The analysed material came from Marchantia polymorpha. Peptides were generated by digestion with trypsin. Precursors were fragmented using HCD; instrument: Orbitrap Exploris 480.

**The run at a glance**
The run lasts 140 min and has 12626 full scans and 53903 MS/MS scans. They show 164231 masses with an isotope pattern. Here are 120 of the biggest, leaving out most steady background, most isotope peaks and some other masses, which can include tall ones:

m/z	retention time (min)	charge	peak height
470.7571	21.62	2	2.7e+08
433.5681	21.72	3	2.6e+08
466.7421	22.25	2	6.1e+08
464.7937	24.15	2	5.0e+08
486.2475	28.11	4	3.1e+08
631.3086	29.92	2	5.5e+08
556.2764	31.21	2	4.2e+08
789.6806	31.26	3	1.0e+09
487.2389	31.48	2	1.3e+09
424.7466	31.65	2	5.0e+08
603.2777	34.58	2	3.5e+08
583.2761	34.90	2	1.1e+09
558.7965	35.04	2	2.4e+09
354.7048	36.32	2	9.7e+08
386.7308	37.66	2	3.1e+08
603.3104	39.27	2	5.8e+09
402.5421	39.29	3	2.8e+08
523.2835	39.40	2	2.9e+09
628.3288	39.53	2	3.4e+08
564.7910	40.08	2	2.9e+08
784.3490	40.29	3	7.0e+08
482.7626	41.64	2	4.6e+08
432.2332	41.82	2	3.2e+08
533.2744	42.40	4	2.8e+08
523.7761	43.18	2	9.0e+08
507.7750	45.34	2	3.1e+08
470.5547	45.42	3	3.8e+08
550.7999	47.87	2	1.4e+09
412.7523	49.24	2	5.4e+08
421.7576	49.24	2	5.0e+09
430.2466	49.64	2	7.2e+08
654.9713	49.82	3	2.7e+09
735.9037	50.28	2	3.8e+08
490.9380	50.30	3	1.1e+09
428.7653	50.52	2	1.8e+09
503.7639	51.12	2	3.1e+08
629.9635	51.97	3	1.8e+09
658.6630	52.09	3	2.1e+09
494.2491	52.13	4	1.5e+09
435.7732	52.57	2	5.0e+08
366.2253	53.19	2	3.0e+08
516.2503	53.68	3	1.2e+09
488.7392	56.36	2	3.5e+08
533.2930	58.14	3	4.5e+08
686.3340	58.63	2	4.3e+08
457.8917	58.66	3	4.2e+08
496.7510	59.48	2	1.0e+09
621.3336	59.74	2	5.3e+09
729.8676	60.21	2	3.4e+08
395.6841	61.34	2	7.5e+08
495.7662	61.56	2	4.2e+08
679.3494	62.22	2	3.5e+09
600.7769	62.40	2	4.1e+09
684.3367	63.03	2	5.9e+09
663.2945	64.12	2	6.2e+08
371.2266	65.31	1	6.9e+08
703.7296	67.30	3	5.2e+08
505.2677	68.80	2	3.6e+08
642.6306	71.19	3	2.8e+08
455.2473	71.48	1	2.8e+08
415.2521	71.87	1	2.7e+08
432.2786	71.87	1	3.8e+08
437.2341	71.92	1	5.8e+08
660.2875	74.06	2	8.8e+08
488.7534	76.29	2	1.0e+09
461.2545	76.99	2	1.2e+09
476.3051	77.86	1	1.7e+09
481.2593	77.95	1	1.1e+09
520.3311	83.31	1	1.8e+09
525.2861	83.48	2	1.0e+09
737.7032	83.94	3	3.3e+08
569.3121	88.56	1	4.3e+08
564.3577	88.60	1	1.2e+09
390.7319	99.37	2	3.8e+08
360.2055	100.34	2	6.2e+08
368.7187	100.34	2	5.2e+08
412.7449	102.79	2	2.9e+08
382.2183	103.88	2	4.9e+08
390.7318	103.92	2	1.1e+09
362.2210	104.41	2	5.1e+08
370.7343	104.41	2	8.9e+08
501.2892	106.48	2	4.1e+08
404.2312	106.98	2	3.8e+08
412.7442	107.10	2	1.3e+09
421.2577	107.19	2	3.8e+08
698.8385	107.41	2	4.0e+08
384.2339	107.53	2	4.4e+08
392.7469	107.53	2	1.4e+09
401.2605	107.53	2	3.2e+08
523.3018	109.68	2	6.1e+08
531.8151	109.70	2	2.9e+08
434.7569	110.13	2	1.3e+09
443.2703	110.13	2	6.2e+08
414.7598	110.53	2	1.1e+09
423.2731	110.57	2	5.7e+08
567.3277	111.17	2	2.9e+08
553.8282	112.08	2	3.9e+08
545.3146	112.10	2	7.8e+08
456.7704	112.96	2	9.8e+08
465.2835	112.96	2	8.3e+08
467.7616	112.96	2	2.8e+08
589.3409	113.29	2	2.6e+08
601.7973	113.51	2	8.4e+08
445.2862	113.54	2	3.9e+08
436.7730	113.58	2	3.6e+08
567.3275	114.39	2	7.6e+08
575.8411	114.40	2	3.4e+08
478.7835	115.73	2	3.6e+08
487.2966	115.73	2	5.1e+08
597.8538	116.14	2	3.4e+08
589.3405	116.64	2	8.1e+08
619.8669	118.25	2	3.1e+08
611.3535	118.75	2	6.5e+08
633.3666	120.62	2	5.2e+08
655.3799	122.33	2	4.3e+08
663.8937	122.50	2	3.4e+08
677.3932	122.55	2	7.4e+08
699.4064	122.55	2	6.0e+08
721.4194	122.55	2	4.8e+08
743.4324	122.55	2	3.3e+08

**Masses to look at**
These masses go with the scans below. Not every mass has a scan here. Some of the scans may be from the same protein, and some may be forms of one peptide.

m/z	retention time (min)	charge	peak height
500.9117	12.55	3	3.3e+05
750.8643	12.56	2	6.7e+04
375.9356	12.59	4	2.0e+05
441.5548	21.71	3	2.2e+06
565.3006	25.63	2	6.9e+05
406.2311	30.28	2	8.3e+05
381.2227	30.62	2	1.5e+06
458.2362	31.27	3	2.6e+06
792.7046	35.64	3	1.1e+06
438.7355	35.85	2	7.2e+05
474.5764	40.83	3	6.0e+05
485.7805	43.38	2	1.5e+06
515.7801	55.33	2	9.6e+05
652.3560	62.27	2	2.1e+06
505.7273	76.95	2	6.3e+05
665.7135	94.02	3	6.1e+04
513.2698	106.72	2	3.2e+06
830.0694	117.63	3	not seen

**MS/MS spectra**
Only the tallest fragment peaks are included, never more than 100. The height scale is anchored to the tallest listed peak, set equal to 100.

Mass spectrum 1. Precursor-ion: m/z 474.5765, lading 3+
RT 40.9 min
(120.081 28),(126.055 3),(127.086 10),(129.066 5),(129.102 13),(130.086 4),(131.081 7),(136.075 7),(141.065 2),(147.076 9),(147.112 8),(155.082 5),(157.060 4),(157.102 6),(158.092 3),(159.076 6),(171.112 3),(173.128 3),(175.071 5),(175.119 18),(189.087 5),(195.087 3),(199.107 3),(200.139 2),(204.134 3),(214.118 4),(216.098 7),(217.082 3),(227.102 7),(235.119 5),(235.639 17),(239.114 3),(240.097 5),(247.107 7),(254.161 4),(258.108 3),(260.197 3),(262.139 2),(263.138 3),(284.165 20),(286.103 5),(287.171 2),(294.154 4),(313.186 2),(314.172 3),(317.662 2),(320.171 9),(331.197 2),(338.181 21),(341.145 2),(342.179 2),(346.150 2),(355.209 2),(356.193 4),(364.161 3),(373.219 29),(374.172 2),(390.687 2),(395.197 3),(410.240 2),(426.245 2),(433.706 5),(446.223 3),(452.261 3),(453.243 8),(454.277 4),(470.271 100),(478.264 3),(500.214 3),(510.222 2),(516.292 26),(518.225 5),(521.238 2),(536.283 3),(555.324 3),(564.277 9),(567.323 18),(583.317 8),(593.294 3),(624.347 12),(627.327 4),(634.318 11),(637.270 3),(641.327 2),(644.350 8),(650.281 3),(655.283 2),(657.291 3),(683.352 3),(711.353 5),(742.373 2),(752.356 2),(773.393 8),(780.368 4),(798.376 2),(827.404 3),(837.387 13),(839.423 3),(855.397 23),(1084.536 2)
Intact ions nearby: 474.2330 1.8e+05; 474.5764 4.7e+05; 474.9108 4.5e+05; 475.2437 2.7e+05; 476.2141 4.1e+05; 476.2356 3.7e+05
Peak labels: y4 at 470.271; y3 at 373.219; immonium F at 120.081; b8 at 855.397; b3 at 338.181; y5(2+) at 284.165; y5 at 567.323; y1 at 175.119; y4(2+) at 235.639; b8-H2O at 837.387; y6 at 624.347; internal GP-CO at 127.086; b5 at 564.277; b3-H2O at 320.171; y4-NH3 at 453.243; internal PE at 227.102; internal GP at 155.082; internal PEFSG at 518.225; internal HP at 235.119; b7-H2O at 780.368; y7(2+) at 356.193; a8 at 827.404; a2 at 173.128; internal PT at 199.107; internal PT-CO at 171.112; y1-NH3 at 158.092; y4-H2O at 452.261; internal TH at 239.114; a5 at 536.283; internal HPE at 364.161; internal PEF at 374.172; b7-H2O(2+) at 390.687; internal HPE-H2O at 346.150; y10 at 1084.536; b7 at 798.376; y3-H2O at 355.209
Top candidate: VTHPEFSGPPPTR, secure, 99%

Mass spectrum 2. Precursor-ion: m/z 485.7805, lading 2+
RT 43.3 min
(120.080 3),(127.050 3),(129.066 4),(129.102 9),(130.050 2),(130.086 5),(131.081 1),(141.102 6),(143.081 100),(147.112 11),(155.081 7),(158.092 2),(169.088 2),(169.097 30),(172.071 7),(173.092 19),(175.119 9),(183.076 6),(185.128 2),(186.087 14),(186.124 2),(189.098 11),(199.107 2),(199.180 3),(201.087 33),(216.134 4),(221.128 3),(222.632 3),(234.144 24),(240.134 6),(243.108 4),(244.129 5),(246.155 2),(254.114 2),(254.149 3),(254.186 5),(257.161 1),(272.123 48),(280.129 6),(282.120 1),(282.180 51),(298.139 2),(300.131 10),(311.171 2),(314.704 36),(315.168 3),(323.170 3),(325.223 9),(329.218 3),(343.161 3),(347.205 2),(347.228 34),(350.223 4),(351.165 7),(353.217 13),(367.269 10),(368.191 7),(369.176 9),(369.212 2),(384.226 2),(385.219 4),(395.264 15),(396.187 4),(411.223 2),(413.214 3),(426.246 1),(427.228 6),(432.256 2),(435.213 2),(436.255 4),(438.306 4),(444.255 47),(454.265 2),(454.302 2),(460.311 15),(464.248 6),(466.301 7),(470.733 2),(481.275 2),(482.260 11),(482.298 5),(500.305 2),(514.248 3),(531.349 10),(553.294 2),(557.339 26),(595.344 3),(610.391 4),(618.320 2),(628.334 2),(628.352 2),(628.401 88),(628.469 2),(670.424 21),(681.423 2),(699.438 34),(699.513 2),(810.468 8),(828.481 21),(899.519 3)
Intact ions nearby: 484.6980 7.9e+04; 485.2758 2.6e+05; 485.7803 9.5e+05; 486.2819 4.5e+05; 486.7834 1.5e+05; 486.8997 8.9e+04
Peak labels: nothing assigned
Top candidate: unidentified

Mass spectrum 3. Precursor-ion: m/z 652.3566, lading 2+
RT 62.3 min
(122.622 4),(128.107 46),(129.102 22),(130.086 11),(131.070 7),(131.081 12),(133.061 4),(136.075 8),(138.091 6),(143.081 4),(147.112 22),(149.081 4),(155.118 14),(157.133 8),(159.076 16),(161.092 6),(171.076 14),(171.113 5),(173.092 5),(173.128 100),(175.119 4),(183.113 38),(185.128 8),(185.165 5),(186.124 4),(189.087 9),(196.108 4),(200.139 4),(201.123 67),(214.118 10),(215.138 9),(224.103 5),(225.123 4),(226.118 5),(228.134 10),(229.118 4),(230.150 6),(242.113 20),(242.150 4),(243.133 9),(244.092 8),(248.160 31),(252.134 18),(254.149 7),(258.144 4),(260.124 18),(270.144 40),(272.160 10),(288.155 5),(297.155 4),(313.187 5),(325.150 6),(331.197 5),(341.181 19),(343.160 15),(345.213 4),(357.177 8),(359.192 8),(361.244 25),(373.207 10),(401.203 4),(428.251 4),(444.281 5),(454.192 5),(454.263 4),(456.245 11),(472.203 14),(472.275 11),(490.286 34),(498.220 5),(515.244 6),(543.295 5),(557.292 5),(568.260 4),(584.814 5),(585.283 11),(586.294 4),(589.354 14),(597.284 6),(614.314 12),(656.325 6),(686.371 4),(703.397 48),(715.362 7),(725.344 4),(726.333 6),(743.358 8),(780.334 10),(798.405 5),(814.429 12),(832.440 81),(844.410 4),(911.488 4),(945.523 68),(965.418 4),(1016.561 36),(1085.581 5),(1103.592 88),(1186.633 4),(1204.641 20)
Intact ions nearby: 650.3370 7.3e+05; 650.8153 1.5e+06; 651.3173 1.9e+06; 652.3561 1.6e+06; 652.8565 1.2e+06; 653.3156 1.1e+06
Peak labels: a2 at 173.128; y10 at 1103.592; y7 at 832.440; y8 at 945.523; b2 at 201.123; y6 at 703.397; b3-H2O at 270.144; b2-H2O at 183.113; y9 at 1016.561; y4 at 490.286; y2 at 248.160; y3 at 361.244; y1-H2O at 129.102; y1 at 147.112; internal TSA-H2O at 242.113; y11 at 1204.641; b4-H2O at 341.181; internal TSA at 260.124; internal SA at 159.076; internal ENV at 343.160; internal TS-H2O at 171.076; y5 at 589.354; internal ENVE at 472.203; internal SA-CO at 131.081; b8 at 814.429; y1-NH3 at 130.086; internal LENV at 456.245; b5 at 472.275; internal SAL at 272.160; internal TSAL at 373.207; internal NV at 214.118; internal IT at 215.138; internal LE at 243.133; internal TS at 189.087; internal AL-CO at 157.133; internal AL at 185.128; b4 at 359.192; internal LEN at 357.177; internal EN at 244.092; b7 at 715.362; internal SAL-H2O at 254.149; internal ENV-H2O at 325.150; y2-H2O at 230.150; internal TS-CO at 161.092; a5 at 444.281; y10-H2O at 1085.581; a4 at 331.197; y10-H2O(2+) at 543.295; b3 at 288.155; internal VE at 229.118; internal NV-CO at 186.124; y6-NH3 at 686.371; y11-H2O at 1186.633; internal LE-H2O at 225.123; internal SALE at 401.203; b5-H2O at 454.263
Top candidate: VTSALENVEITK, secure, 99%

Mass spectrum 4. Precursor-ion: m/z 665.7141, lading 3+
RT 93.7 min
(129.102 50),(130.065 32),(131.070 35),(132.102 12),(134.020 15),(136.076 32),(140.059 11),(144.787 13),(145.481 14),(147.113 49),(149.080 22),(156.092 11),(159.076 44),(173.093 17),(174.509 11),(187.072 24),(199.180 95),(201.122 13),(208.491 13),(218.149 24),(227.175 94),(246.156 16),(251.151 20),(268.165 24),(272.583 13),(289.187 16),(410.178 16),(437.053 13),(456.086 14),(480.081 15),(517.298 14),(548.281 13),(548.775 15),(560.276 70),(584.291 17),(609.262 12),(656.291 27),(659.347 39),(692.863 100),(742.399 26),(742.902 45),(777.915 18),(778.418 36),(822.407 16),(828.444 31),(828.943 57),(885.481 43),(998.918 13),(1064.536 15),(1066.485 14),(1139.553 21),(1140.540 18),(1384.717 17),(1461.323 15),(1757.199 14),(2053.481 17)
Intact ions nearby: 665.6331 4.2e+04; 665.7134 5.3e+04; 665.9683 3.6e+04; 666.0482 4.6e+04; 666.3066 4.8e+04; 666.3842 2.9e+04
Peak labels: y13(2+) at 692.863; a2 at 199.180; b2 at 227.175; y16(2+) M+1 at 828.943; y1-H2O at 129.102; y1 at 147.113; y14(2+) M+1 at 742.902; y16(2+) at 828.444; y14(2+) at 742.399; internal AVP at 268.165; y2 at 218.149; y15(2+) at 777.915; y13 at 1384.717; y3 at 289.187; y5 at 517.298; y2-NH3 at 201.122
Top candidate: LLLTAVPPRPSFGEVEAAK, secure, 98%

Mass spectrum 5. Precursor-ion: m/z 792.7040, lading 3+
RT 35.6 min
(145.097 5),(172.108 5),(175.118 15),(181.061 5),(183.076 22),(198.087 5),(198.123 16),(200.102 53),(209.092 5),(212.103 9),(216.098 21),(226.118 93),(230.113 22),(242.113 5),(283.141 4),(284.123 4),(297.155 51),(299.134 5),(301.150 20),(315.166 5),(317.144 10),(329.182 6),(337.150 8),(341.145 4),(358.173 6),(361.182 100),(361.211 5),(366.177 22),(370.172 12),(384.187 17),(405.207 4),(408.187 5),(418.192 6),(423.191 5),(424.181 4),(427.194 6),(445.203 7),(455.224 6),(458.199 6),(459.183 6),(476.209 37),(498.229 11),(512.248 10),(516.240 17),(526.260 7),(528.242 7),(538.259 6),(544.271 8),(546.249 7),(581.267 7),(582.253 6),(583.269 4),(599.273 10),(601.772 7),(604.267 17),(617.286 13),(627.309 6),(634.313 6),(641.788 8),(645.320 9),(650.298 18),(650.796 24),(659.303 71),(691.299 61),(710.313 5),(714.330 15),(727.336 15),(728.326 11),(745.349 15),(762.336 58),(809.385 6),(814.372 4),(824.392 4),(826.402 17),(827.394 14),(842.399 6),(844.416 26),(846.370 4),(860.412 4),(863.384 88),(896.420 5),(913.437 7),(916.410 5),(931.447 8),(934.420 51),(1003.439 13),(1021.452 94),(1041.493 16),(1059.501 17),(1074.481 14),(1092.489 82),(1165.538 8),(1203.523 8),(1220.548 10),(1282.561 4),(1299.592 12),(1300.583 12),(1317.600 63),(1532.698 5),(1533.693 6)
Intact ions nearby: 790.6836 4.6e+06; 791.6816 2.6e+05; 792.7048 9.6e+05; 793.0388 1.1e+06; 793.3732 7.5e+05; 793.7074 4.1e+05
Peak labels: nothing assigned
Top candidate: unidentified

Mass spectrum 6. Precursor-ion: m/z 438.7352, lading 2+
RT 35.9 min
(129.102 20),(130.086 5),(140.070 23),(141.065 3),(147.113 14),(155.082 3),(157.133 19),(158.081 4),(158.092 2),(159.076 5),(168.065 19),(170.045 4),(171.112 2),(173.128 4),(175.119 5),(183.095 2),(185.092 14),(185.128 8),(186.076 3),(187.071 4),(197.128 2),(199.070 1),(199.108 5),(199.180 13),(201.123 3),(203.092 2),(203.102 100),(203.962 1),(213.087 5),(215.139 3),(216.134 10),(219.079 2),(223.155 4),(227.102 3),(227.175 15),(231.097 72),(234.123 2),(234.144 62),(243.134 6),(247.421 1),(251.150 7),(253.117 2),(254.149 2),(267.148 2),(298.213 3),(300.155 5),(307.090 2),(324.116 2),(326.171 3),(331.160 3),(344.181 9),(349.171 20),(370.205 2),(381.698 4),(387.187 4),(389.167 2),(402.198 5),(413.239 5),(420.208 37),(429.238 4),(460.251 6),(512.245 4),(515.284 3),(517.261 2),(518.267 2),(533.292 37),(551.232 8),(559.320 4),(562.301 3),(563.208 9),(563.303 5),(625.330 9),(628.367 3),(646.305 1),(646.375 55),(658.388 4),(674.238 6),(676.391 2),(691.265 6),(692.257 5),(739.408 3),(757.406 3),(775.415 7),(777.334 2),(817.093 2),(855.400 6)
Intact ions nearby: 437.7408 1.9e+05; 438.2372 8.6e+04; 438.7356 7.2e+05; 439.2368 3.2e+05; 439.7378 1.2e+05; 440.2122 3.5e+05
Peak labels: a2 at 203.102; b2 at 231.097; y2 at 234.144; y6 at 646.375; y5 at 533.292; y4 at 420.208; y3 at 349.171; y1-H2O at 129.102; internal LA-CO at 157.133; internal LL at 227.175; y1 at 147.113; internal LL-CO at 199.180; y2-H2O at 216.134; b3 at 344.181; internal LA at 185.128; y7 at 775.415; internal EL at 243.134; internal AD-CO at 159.076; b2-H2O at 213.087; internal LLAD at 413.239; y4-H2O at 402.198; internal LAD at 300.155; y1-NH3 at 130.086; internal LADS at 387.187; internal AD at 187.071; y7-H2O at 757.406; y5-H2O at 515.284; internal LLA at 298.213; internal EL-CO at 215.139; y6-H2O at 628.367; b3-H2O at 326.171; y3-H2O at 331.160; y5(2+) at 267.148
Top candidate: TELLADSK, secure, 99%

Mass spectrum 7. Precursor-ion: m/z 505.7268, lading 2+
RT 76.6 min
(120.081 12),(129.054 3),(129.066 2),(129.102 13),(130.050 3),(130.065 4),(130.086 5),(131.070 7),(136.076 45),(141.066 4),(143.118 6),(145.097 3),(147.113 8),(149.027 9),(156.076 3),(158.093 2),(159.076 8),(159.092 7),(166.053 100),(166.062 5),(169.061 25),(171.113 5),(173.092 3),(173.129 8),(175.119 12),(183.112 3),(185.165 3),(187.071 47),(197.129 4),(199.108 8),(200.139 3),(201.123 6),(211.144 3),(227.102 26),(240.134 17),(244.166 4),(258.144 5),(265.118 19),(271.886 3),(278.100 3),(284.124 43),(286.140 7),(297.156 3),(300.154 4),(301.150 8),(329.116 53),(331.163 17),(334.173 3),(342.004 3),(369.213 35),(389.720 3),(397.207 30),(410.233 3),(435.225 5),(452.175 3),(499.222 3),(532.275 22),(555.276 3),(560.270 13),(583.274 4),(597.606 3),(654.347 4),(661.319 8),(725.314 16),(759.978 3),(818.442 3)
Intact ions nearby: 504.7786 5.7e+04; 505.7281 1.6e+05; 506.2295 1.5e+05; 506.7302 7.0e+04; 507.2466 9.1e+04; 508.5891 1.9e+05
Peak labels: y1 at 166.053; y2 at 329.116; b2 at 187.071; immonium Y at 136.076; internal PEG at 284.124; internal PEGL at 397.207; internal PE at 227.102; b2-H2O at 169.061; y2-CH4SO at 265.118; y6 at 725.314; internal PEGLY at 560.270; a2 at 159.076; internal PE-CO at 199.108; y6-CH4SO at 661.319; b3 at 286.140; internal GL-CO at 143.118; internal GL at 171.113; y4-CH4SO at 435.225; a3 at 258.144; internal EGL at 300.154; internal VP at 197.129; y4 at 499.222; internal GLY at 334.173
Top candidate: EGVPEGLYM[+15.9949], probable, 95%

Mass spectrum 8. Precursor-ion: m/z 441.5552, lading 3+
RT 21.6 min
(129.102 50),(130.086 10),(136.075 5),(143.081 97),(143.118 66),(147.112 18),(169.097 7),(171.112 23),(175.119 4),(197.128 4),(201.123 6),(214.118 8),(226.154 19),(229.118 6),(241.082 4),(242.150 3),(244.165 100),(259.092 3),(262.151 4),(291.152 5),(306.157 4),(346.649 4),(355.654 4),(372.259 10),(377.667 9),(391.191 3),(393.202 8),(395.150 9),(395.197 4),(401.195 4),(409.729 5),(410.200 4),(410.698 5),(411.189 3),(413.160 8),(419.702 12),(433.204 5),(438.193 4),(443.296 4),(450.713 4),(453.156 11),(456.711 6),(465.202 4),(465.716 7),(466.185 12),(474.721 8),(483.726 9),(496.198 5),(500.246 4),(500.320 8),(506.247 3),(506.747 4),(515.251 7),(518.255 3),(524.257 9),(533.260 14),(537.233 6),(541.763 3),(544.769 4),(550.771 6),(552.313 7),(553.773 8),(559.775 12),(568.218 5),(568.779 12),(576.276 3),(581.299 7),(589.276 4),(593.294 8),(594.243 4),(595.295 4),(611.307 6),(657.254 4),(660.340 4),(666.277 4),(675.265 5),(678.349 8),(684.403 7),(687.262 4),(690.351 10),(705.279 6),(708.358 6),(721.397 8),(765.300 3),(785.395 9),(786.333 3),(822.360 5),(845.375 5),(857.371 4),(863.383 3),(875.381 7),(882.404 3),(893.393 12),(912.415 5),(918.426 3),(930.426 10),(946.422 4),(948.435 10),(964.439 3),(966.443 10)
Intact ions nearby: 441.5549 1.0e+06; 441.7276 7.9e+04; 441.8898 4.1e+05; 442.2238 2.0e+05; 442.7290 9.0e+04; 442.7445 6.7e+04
Peak labels: nothing assigned
Top candidate: unassigned

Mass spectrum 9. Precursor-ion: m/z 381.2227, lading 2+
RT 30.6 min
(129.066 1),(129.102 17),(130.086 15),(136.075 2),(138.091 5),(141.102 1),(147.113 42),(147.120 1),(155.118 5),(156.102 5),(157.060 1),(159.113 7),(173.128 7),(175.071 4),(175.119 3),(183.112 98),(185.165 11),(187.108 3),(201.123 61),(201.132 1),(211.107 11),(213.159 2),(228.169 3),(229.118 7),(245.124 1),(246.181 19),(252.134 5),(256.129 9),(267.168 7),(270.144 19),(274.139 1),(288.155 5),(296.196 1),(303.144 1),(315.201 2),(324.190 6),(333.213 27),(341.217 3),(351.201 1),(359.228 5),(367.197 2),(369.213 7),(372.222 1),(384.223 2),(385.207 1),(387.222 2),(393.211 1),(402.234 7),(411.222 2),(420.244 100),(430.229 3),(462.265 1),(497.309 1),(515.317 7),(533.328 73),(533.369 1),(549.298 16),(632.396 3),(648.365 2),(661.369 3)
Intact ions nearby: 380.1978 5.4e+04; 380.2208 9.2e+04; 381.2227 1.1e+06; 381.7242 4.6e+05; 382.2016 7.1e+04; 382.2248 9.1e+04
Peak labels: y4 at 420.244; y5 at 533.328; a2 at 201.123; y1 at 147.113; y3 at 333.213; y2 at 246.181; internal LSS-H2O at 270.144; y1-H2O at 129.102; y1-NH3 at 130.086; internal VL-CO at 185.165; b2-H2O at 211.107; internal SSV-H2O at 256.129; y5(2+) at 267.168; y5-H2O at 515.317; internal SV-CO at 159.113; b2 at 229.118; y4-H2O at 402.234; b3-H2O at 324.190; internal LSS at 288.155; internal SS at 175.071; y6 at 632.396; internal SV at 187.108; y2-H2O at 228.169; internal VL at 213.159; y3-H2O at 315.201; internal VLSS at 387.222; b4-H2O at 411.222; precursor-H2O(2+) at 372.222; internal SSV at 274.139; internal SS-H2O at 157.060
Top candidate: EVLSSVK, secure, 98%

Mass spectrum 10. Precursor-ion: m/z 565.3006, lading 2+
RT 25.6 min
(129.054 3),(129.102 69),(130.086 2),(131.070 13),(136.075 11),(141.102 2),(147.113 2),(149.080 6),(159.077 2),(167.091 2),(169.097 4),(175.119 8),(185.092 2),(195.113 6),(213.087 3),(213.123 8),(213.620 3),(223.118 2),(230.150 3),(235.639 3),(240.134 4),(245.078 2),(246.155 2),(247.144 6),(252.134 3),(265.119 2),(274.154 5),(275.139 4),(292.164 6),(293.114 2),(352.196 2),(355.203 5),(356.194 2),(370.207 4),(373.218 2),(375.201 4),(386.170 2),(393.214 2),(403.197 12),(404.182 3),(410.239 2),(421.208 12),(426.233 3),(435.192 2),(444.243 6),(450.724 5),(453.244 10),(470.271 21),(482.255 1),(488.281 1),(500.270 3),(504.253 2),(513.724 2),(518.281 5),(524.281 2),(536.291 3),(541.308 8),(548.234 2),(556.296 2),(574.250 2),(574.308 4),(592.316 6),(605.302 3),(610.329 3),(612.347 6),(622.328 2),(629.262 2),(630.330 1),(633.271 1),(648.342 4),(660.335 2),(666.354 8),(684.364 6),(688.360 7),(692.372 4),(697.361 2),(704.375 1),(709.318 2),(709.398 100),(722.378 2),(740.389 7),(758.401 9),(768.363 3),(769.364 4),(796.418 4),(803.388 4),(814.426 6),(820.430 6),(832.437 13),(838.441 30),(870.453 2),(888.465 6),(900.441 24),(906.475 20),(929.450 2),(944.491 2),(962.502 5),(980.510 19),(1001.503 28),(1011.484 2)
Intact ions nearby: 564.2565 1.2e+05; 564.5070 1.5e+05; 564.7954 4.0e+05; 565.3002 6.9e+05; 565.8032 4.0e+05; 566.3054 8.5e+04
Peak labels: y7 at 709.398; y8 at 838.441; y9 at 1001.503; y4 at 470.271; b3-H2O at 403.197; b3 at 421.208; immonium Y at 136.075; y4-NH3 at 453.244; y1 at 175.119; y5 at 541.308; internal PP at 195.113; b2 at 292.164; y6 at 612.347; y8-H2O at 820.430; y7(2+) at 355.203; b2-H2O at 274.154; b2-NH3 at 275.139; y7-NH3 at 692.372; internal PAA at 240.134; internal PA at 169.097; b3-NH3 at 404.182; b6 at 660.335; internal PA-CO at 141.102; precursor-H2O(2+) at 556.296; internal YE-CO at 265.119; a3 at 393.214; y3 at 373.218; y5-NH3 at 524.281; y3-NH3 at 356.194; internal YE at 293.114
Top candidate: KYEPAAPPTR, secure, 99%

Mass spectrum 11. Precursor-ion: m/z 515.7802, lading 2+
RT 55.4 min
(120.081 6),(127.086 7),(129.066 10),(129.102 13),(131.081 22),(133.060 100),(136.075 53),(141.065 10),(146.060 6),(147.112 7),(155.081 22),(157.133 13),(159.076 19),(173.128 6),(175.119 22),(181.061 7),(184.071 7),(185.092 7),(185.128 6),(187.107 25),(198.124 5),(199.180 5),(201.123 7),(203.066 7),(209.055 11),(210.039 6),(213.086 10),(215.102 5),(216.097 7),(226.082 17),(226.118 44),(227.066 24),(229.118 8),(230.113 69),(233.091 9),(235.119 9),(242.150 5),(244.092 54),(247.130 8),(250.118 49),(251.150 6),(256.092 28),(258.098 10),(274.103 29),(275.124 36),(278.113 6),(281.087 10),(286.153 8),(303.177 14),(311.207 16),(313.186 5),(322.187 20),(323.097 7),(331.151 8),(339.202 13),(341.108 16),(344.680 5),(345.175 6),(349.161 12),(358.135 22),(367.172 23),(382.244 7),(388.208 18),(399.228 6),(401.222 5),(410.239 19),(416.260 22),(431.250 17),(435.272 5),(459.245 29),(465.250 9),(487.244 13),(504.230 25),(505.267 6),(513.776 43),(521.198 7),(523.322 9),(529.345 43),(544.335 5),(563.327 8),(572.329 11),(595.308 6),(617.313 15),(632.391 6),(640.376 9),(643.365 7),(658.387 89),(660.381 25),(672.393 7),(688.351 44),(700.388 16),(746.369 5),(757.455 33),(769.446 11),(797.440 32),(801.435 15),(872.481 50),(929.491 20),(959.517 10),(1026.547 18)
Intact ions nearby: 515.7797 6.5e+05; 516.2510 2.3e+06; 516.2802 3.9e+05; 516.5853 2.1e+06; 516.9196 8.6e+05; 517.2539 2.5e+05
Peak labels: y5 at 658.387; y7 at 872.481; y4 at 529.345; y6 at 757.455; b3 at 274.103; b3-H2O at 256.092; a2 at 131.081; y1 at 175.119; y3 at 416.260; b2 at 159.076; y2 at 303.177; y8 at 959.517; b2-H2O at 141.065; y5-H2O at 640.376; y2-NH3 at 286.153
Top candidate: ASDVELLQR, secure, 99%

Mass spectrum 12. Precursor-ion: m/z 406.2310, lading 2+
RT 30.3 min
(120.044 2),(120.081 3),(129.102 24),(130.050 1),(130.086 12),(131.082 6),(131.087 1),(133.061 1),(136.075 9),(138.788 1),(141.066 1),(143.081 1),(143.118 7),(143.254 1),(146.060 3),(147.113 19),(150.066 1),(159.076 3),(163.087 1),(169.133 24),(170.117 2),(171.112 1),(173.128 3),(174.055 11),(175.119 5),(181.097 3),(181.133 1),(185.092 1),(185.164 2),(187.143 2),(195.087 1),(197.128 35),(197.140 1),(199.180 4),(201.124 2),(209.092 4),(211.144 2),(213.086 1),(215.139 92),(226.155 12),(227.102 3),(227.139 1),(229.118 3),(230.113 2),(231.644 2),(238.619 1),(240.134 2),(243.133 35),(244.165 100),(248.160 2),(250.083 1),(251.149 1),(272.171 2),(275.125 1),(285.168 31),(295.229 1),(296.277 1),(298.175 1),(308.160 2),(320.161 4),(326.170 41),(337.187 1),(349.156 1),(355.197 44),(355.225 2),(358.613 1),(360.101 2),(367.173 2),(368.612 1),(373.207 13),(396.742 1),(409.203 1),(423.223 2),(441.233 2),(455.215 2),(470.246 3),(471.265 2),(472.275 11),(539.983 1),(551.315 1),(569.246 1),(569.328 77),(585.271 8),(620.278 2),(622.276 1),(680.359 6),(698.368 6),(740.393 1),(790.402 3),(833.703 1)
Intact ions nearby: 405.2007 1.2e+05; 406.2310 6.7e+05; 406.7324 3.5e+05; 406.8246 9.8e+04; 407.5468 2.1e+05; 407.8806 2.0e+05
Peak labels: y2 at 244.165; a2 at 215.139; y5 at 569.328; y3-H2O at 355.197; internal EPV at 326.170; internal PV at 197.128; b2 at 243.133; y5(2+) at 285.168; y1-H2O at 129.102; internal PV-CO at 169.133; y1 at 147.113; y3 at 373.207; y2-H2O at 226.155; y1-NH3 at 130.086; y4 at 472.275; y6-H2O at 680.359; y6 at 698.368; internal EP-H2O at 209.092; internal VE at 229.118; internal EP at 227.102; internal EPV-H2O at 308.160; internal PVEP at 423.223; internal EPVE at 455.215; internal VE-CO at 201.124; y5-H2O at 551.315; y2-NH3 at 227.139
Top candidate: IEPVEPK, secure, 99%

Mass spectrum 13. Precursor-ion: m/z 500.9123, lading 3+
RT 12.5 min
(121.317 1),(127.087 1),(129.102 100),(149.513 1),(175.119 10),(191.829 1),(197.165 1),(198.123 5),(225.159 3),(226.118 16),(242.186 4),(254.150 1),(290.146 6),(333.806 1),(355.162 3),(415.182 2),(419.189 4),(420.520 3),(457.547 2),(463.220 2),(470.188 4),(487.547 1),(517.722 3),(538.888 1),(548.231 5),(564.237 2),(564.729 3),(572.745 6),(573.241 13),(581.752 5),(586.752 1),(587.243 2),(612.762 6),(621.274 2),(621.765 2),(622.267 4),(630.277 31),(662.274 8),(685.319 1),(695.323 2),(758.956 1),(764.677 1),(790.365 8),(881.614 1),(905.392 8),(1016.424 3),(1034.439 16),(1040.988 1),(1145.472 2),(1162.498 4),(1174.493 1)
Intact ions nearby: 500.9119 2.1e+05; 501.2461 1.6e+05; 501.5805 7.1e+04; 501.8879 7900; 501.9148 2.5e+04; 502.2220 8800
Peak labels: y10(2+) at 630.277; y8 at 1034.439; internal PQ at 226.118; y9-NH3(2+) at 573.241; y1 at 175.119; y7 at 905.392; y6 at 790.365; y5 at 662.274; y9-H2O(2+) at 572.745; y2 at 290.146; internal PQ-CO at 198.123; y4 at 548.231; y9(2+) at 581.752; y9 at 1162.498; y3 at 419.189; b2 at 242.186; internal PQED at 470.188; y10(3+) at 420.520; internal PQE at 355.162; y8(2+) at 517.722; b2-NH3 at 225.159; y8-H2O at 1016.424; y9-NH3 at 1145.472; y10-H2O(2+) at 621.274; y10-NH3(2+) at 621.765; y11(3+) at 463.220; y11-H2O(2+) at 685.319
Top candidate: LKPQEDKNEEDR, secure, 99%

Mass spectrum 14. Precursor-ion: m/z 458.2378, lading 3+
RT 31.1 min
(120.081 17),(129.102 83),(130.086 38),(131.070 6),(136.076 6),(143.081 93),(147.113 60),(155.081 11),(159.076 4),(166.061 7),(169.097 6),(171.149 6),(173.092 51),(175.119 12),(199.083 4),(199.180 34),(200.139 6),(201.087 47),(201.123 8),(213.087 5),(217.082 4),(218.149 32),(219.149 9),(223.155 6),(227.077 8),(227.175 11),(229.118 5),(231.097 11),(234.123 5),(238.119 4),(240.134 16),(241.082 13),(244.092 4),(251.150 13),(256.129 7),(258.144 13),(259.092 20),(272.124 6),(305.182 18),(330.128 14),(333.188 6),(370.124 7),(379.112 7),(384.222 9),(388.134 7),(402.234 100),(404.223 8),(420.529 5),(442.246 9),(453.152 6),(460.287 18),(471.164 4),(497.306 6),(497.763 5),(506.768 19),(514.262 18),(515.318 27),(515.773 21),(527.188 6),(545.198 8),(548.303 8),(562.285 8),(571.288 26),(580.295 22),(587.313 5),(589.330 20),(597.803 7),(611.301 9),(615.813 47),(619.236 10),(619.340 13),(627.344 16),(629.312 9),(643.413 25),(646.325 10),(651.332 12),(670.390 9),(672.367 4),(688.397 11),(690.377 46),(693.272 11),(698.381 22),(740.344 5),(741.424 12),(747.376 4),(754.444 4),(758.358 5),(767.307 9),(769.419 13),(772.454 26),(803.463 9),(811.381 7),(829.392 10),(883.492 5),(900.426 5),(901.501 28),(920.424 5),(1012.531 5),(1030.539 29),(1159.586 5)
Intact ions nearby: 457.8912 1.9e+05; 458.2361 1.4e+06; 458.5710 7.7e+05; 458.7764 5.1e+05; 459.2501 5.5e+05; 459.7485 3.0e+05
Peak labels: y4 at 402.234; b2 at 143.081; y1-H2O at 129.102; y1 at 147.113; internal AE-CO at 173.092; internal AE at 201.087; y11(2+) at 615.813; y1-NH3 at 130.086; y2 at 218.149; y9 at 1030.539; y8 at 901.501; y5 at 515.318; y7 at 772.454; y10-H2O(2+) at 571.288; y6 at 643.413; y10(2+) at 580.295; y9(2+) at 515.773; internal EE at 259.092; y9-H2O(2+) at 506.768; y3 at 305.182; internal EK-H2O at 240.134; internal AEE at 330.128; internal EK at 258.144; internal EE-H2O at 241.082; y12(2+) at 651.332; internal EE-CO at 231.097; y8-H2O(2+) at 442.246; y4-H2O at 384.222; y2-NH3 at 201.123; internal EEE-H2O at 370.124; internal PSA at 256.129; internal EEE at 388.134; y5-H2O at 497.306; internal AAE at 272.124; y2-H2O at 200.139; y9-H2O at 1012.531; y10 at 1159.586; y8-H2O at 883.492; internal PSA-H2O at 238.119; y7-H2O at 754.444; internal SA at 159.076
Top candidate: AAAEEEEKLPSAK, secure, 99%
Probably co-isolated: RLEDLAAK (2+, m/z 458.27): b4 at 514.262; b5 at 627.344; b6 at 698.381; b7 at 769.419

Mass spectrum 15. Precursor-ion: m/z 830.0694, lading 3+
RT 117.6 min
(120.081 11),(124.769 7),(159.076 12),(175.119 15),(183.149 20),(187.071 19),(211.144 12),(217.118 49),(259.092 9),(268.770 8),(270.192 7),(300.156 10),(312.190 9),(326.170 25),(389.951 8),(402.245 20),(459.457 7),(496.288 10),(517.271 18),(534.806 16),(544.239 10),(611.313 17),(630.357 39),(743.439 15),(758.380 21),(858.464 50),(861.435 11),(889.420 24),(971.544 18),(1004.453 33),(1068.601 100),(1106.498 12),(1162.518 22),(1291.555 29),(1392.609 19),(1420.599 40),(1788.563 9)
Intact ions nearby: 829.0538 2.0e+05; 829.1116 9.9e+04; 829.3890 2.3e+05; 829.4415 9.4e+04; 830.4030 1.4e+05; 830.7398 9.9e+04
Peak labels: y9 at 1068.601; y7 at 858.464; b12 at 1420.599; y5 at 630.357; b8 at 1004.453; b11 at 1291.555; internal PLD at 326.170; b7 at 889.420; b10 at 1162.518; b6 at 758.380; internal LP-CO at 183.149; y3 at 402.245; a12 at 1392.609; internal GE at 187.071; y4 at 517.271; y8 at 971.544; b5 at 611.313; y9(2+) at 534.806; y6 at 743.439; y1 at 175.119; internal TG at 159.076; internal LP at 211.144; immonium F at 120.081; b4 at 496.288; internal EE at 259.092; b2 at 270.192
Top candidate: RLPEDFMDTGEEPLDLLDVQR, secure, 99%

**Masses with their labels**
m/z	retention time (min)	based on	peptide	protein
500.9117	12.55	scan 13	LKPQEDKNEEDR	AAA+ ATPase domain-containing protein (A0A176WL91)
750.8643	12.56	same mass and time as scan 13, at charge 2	LKPQEDKNEEDR	AAA+ ATPase domain-containing protein (A0A176WL91)
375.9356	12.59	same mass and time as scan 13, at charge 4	LKPQEDKNEEDR	AAA+ ATPase domain-containing protein (A0A176WL91)
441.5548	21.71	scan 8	no label	-
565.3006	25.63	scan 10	KYEPAAPPTR	AAA+ ATPase domain-containing protein (A0A176WL91)
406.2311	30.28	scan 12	IEPVEPK	Uncharacterized protein (A0A176WK65)
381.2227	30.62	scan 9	EVLSSVK	Ribosomal RNA-processing protein 12-like conserved domain-containing protein (A0AAF6AU24)
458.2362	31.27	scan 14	AAAEEEEKLPSAK	EVE domain-containing protein (A0AAF6BJ77)
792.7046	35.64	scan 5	no label	-
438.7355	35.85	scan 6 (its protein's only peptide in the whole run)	TELLADSK	Farnesyl diphosphate synthase (A0AAF6B3M8) (rests on one peptide)
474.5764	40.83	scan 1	VTHPEFSGPPPTR	MHD1 domain-containing protein (A0A176WGW9)
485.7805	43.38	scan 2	no label	-
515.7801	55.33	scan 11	ASDVELLQR	MHD1 domain-containing protein (A0A176WGW9)
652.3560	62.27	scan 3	VTSALENVEITK	PROP1-like PPR domain-containing protein (A0A176WLQ6)
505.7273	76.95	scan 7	EGVPEGLYM[+15.9949]	AAA+ ATPase domain-containing protein (A0A176WL91)
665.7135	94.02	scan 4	LLLTAVPPRPSFGEVEAAK	Uncharacterized protein (A0A176WK65)
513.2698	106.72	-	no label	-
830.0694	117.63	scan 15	RLPEDFMDTGEEPLDLLDVQR	Ribosomal RNA-processing protein 12-like conserved domain-containing protein (A0AAF6AU24)

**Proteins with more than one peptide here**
- Scans 1 and 11: 2 peptides of MHD1 domain-containing protein (AXG93_3415s1050, A0A176WGW9). These scans cover residues 111-119 and 202-214 of its 1253 residues.
- Scans 4 and 12: 2 peptides of Uncharacterized protein (AXG93_1200s1160, A0A176WK65). These scans cover residues 17-35 and 95-101 of its 438 residues.
- Scans 7, 10 and 13: 3 peptides of AAA+ ATPase domain-containing protein (AXG93_1952s1040, A0A176WL91). These scans cover residues 27-36, 89-100 and 436-444 of its 444 residues.
- Scans 9 and 15: 2 peptides of Ribosomal RNA-processing protein 12-like conserved domain-containing protein (Mp_1g25050, A0AAF6AU24). These scans cover residues 1103-1123 and 1126-1132 of its 1306 residues.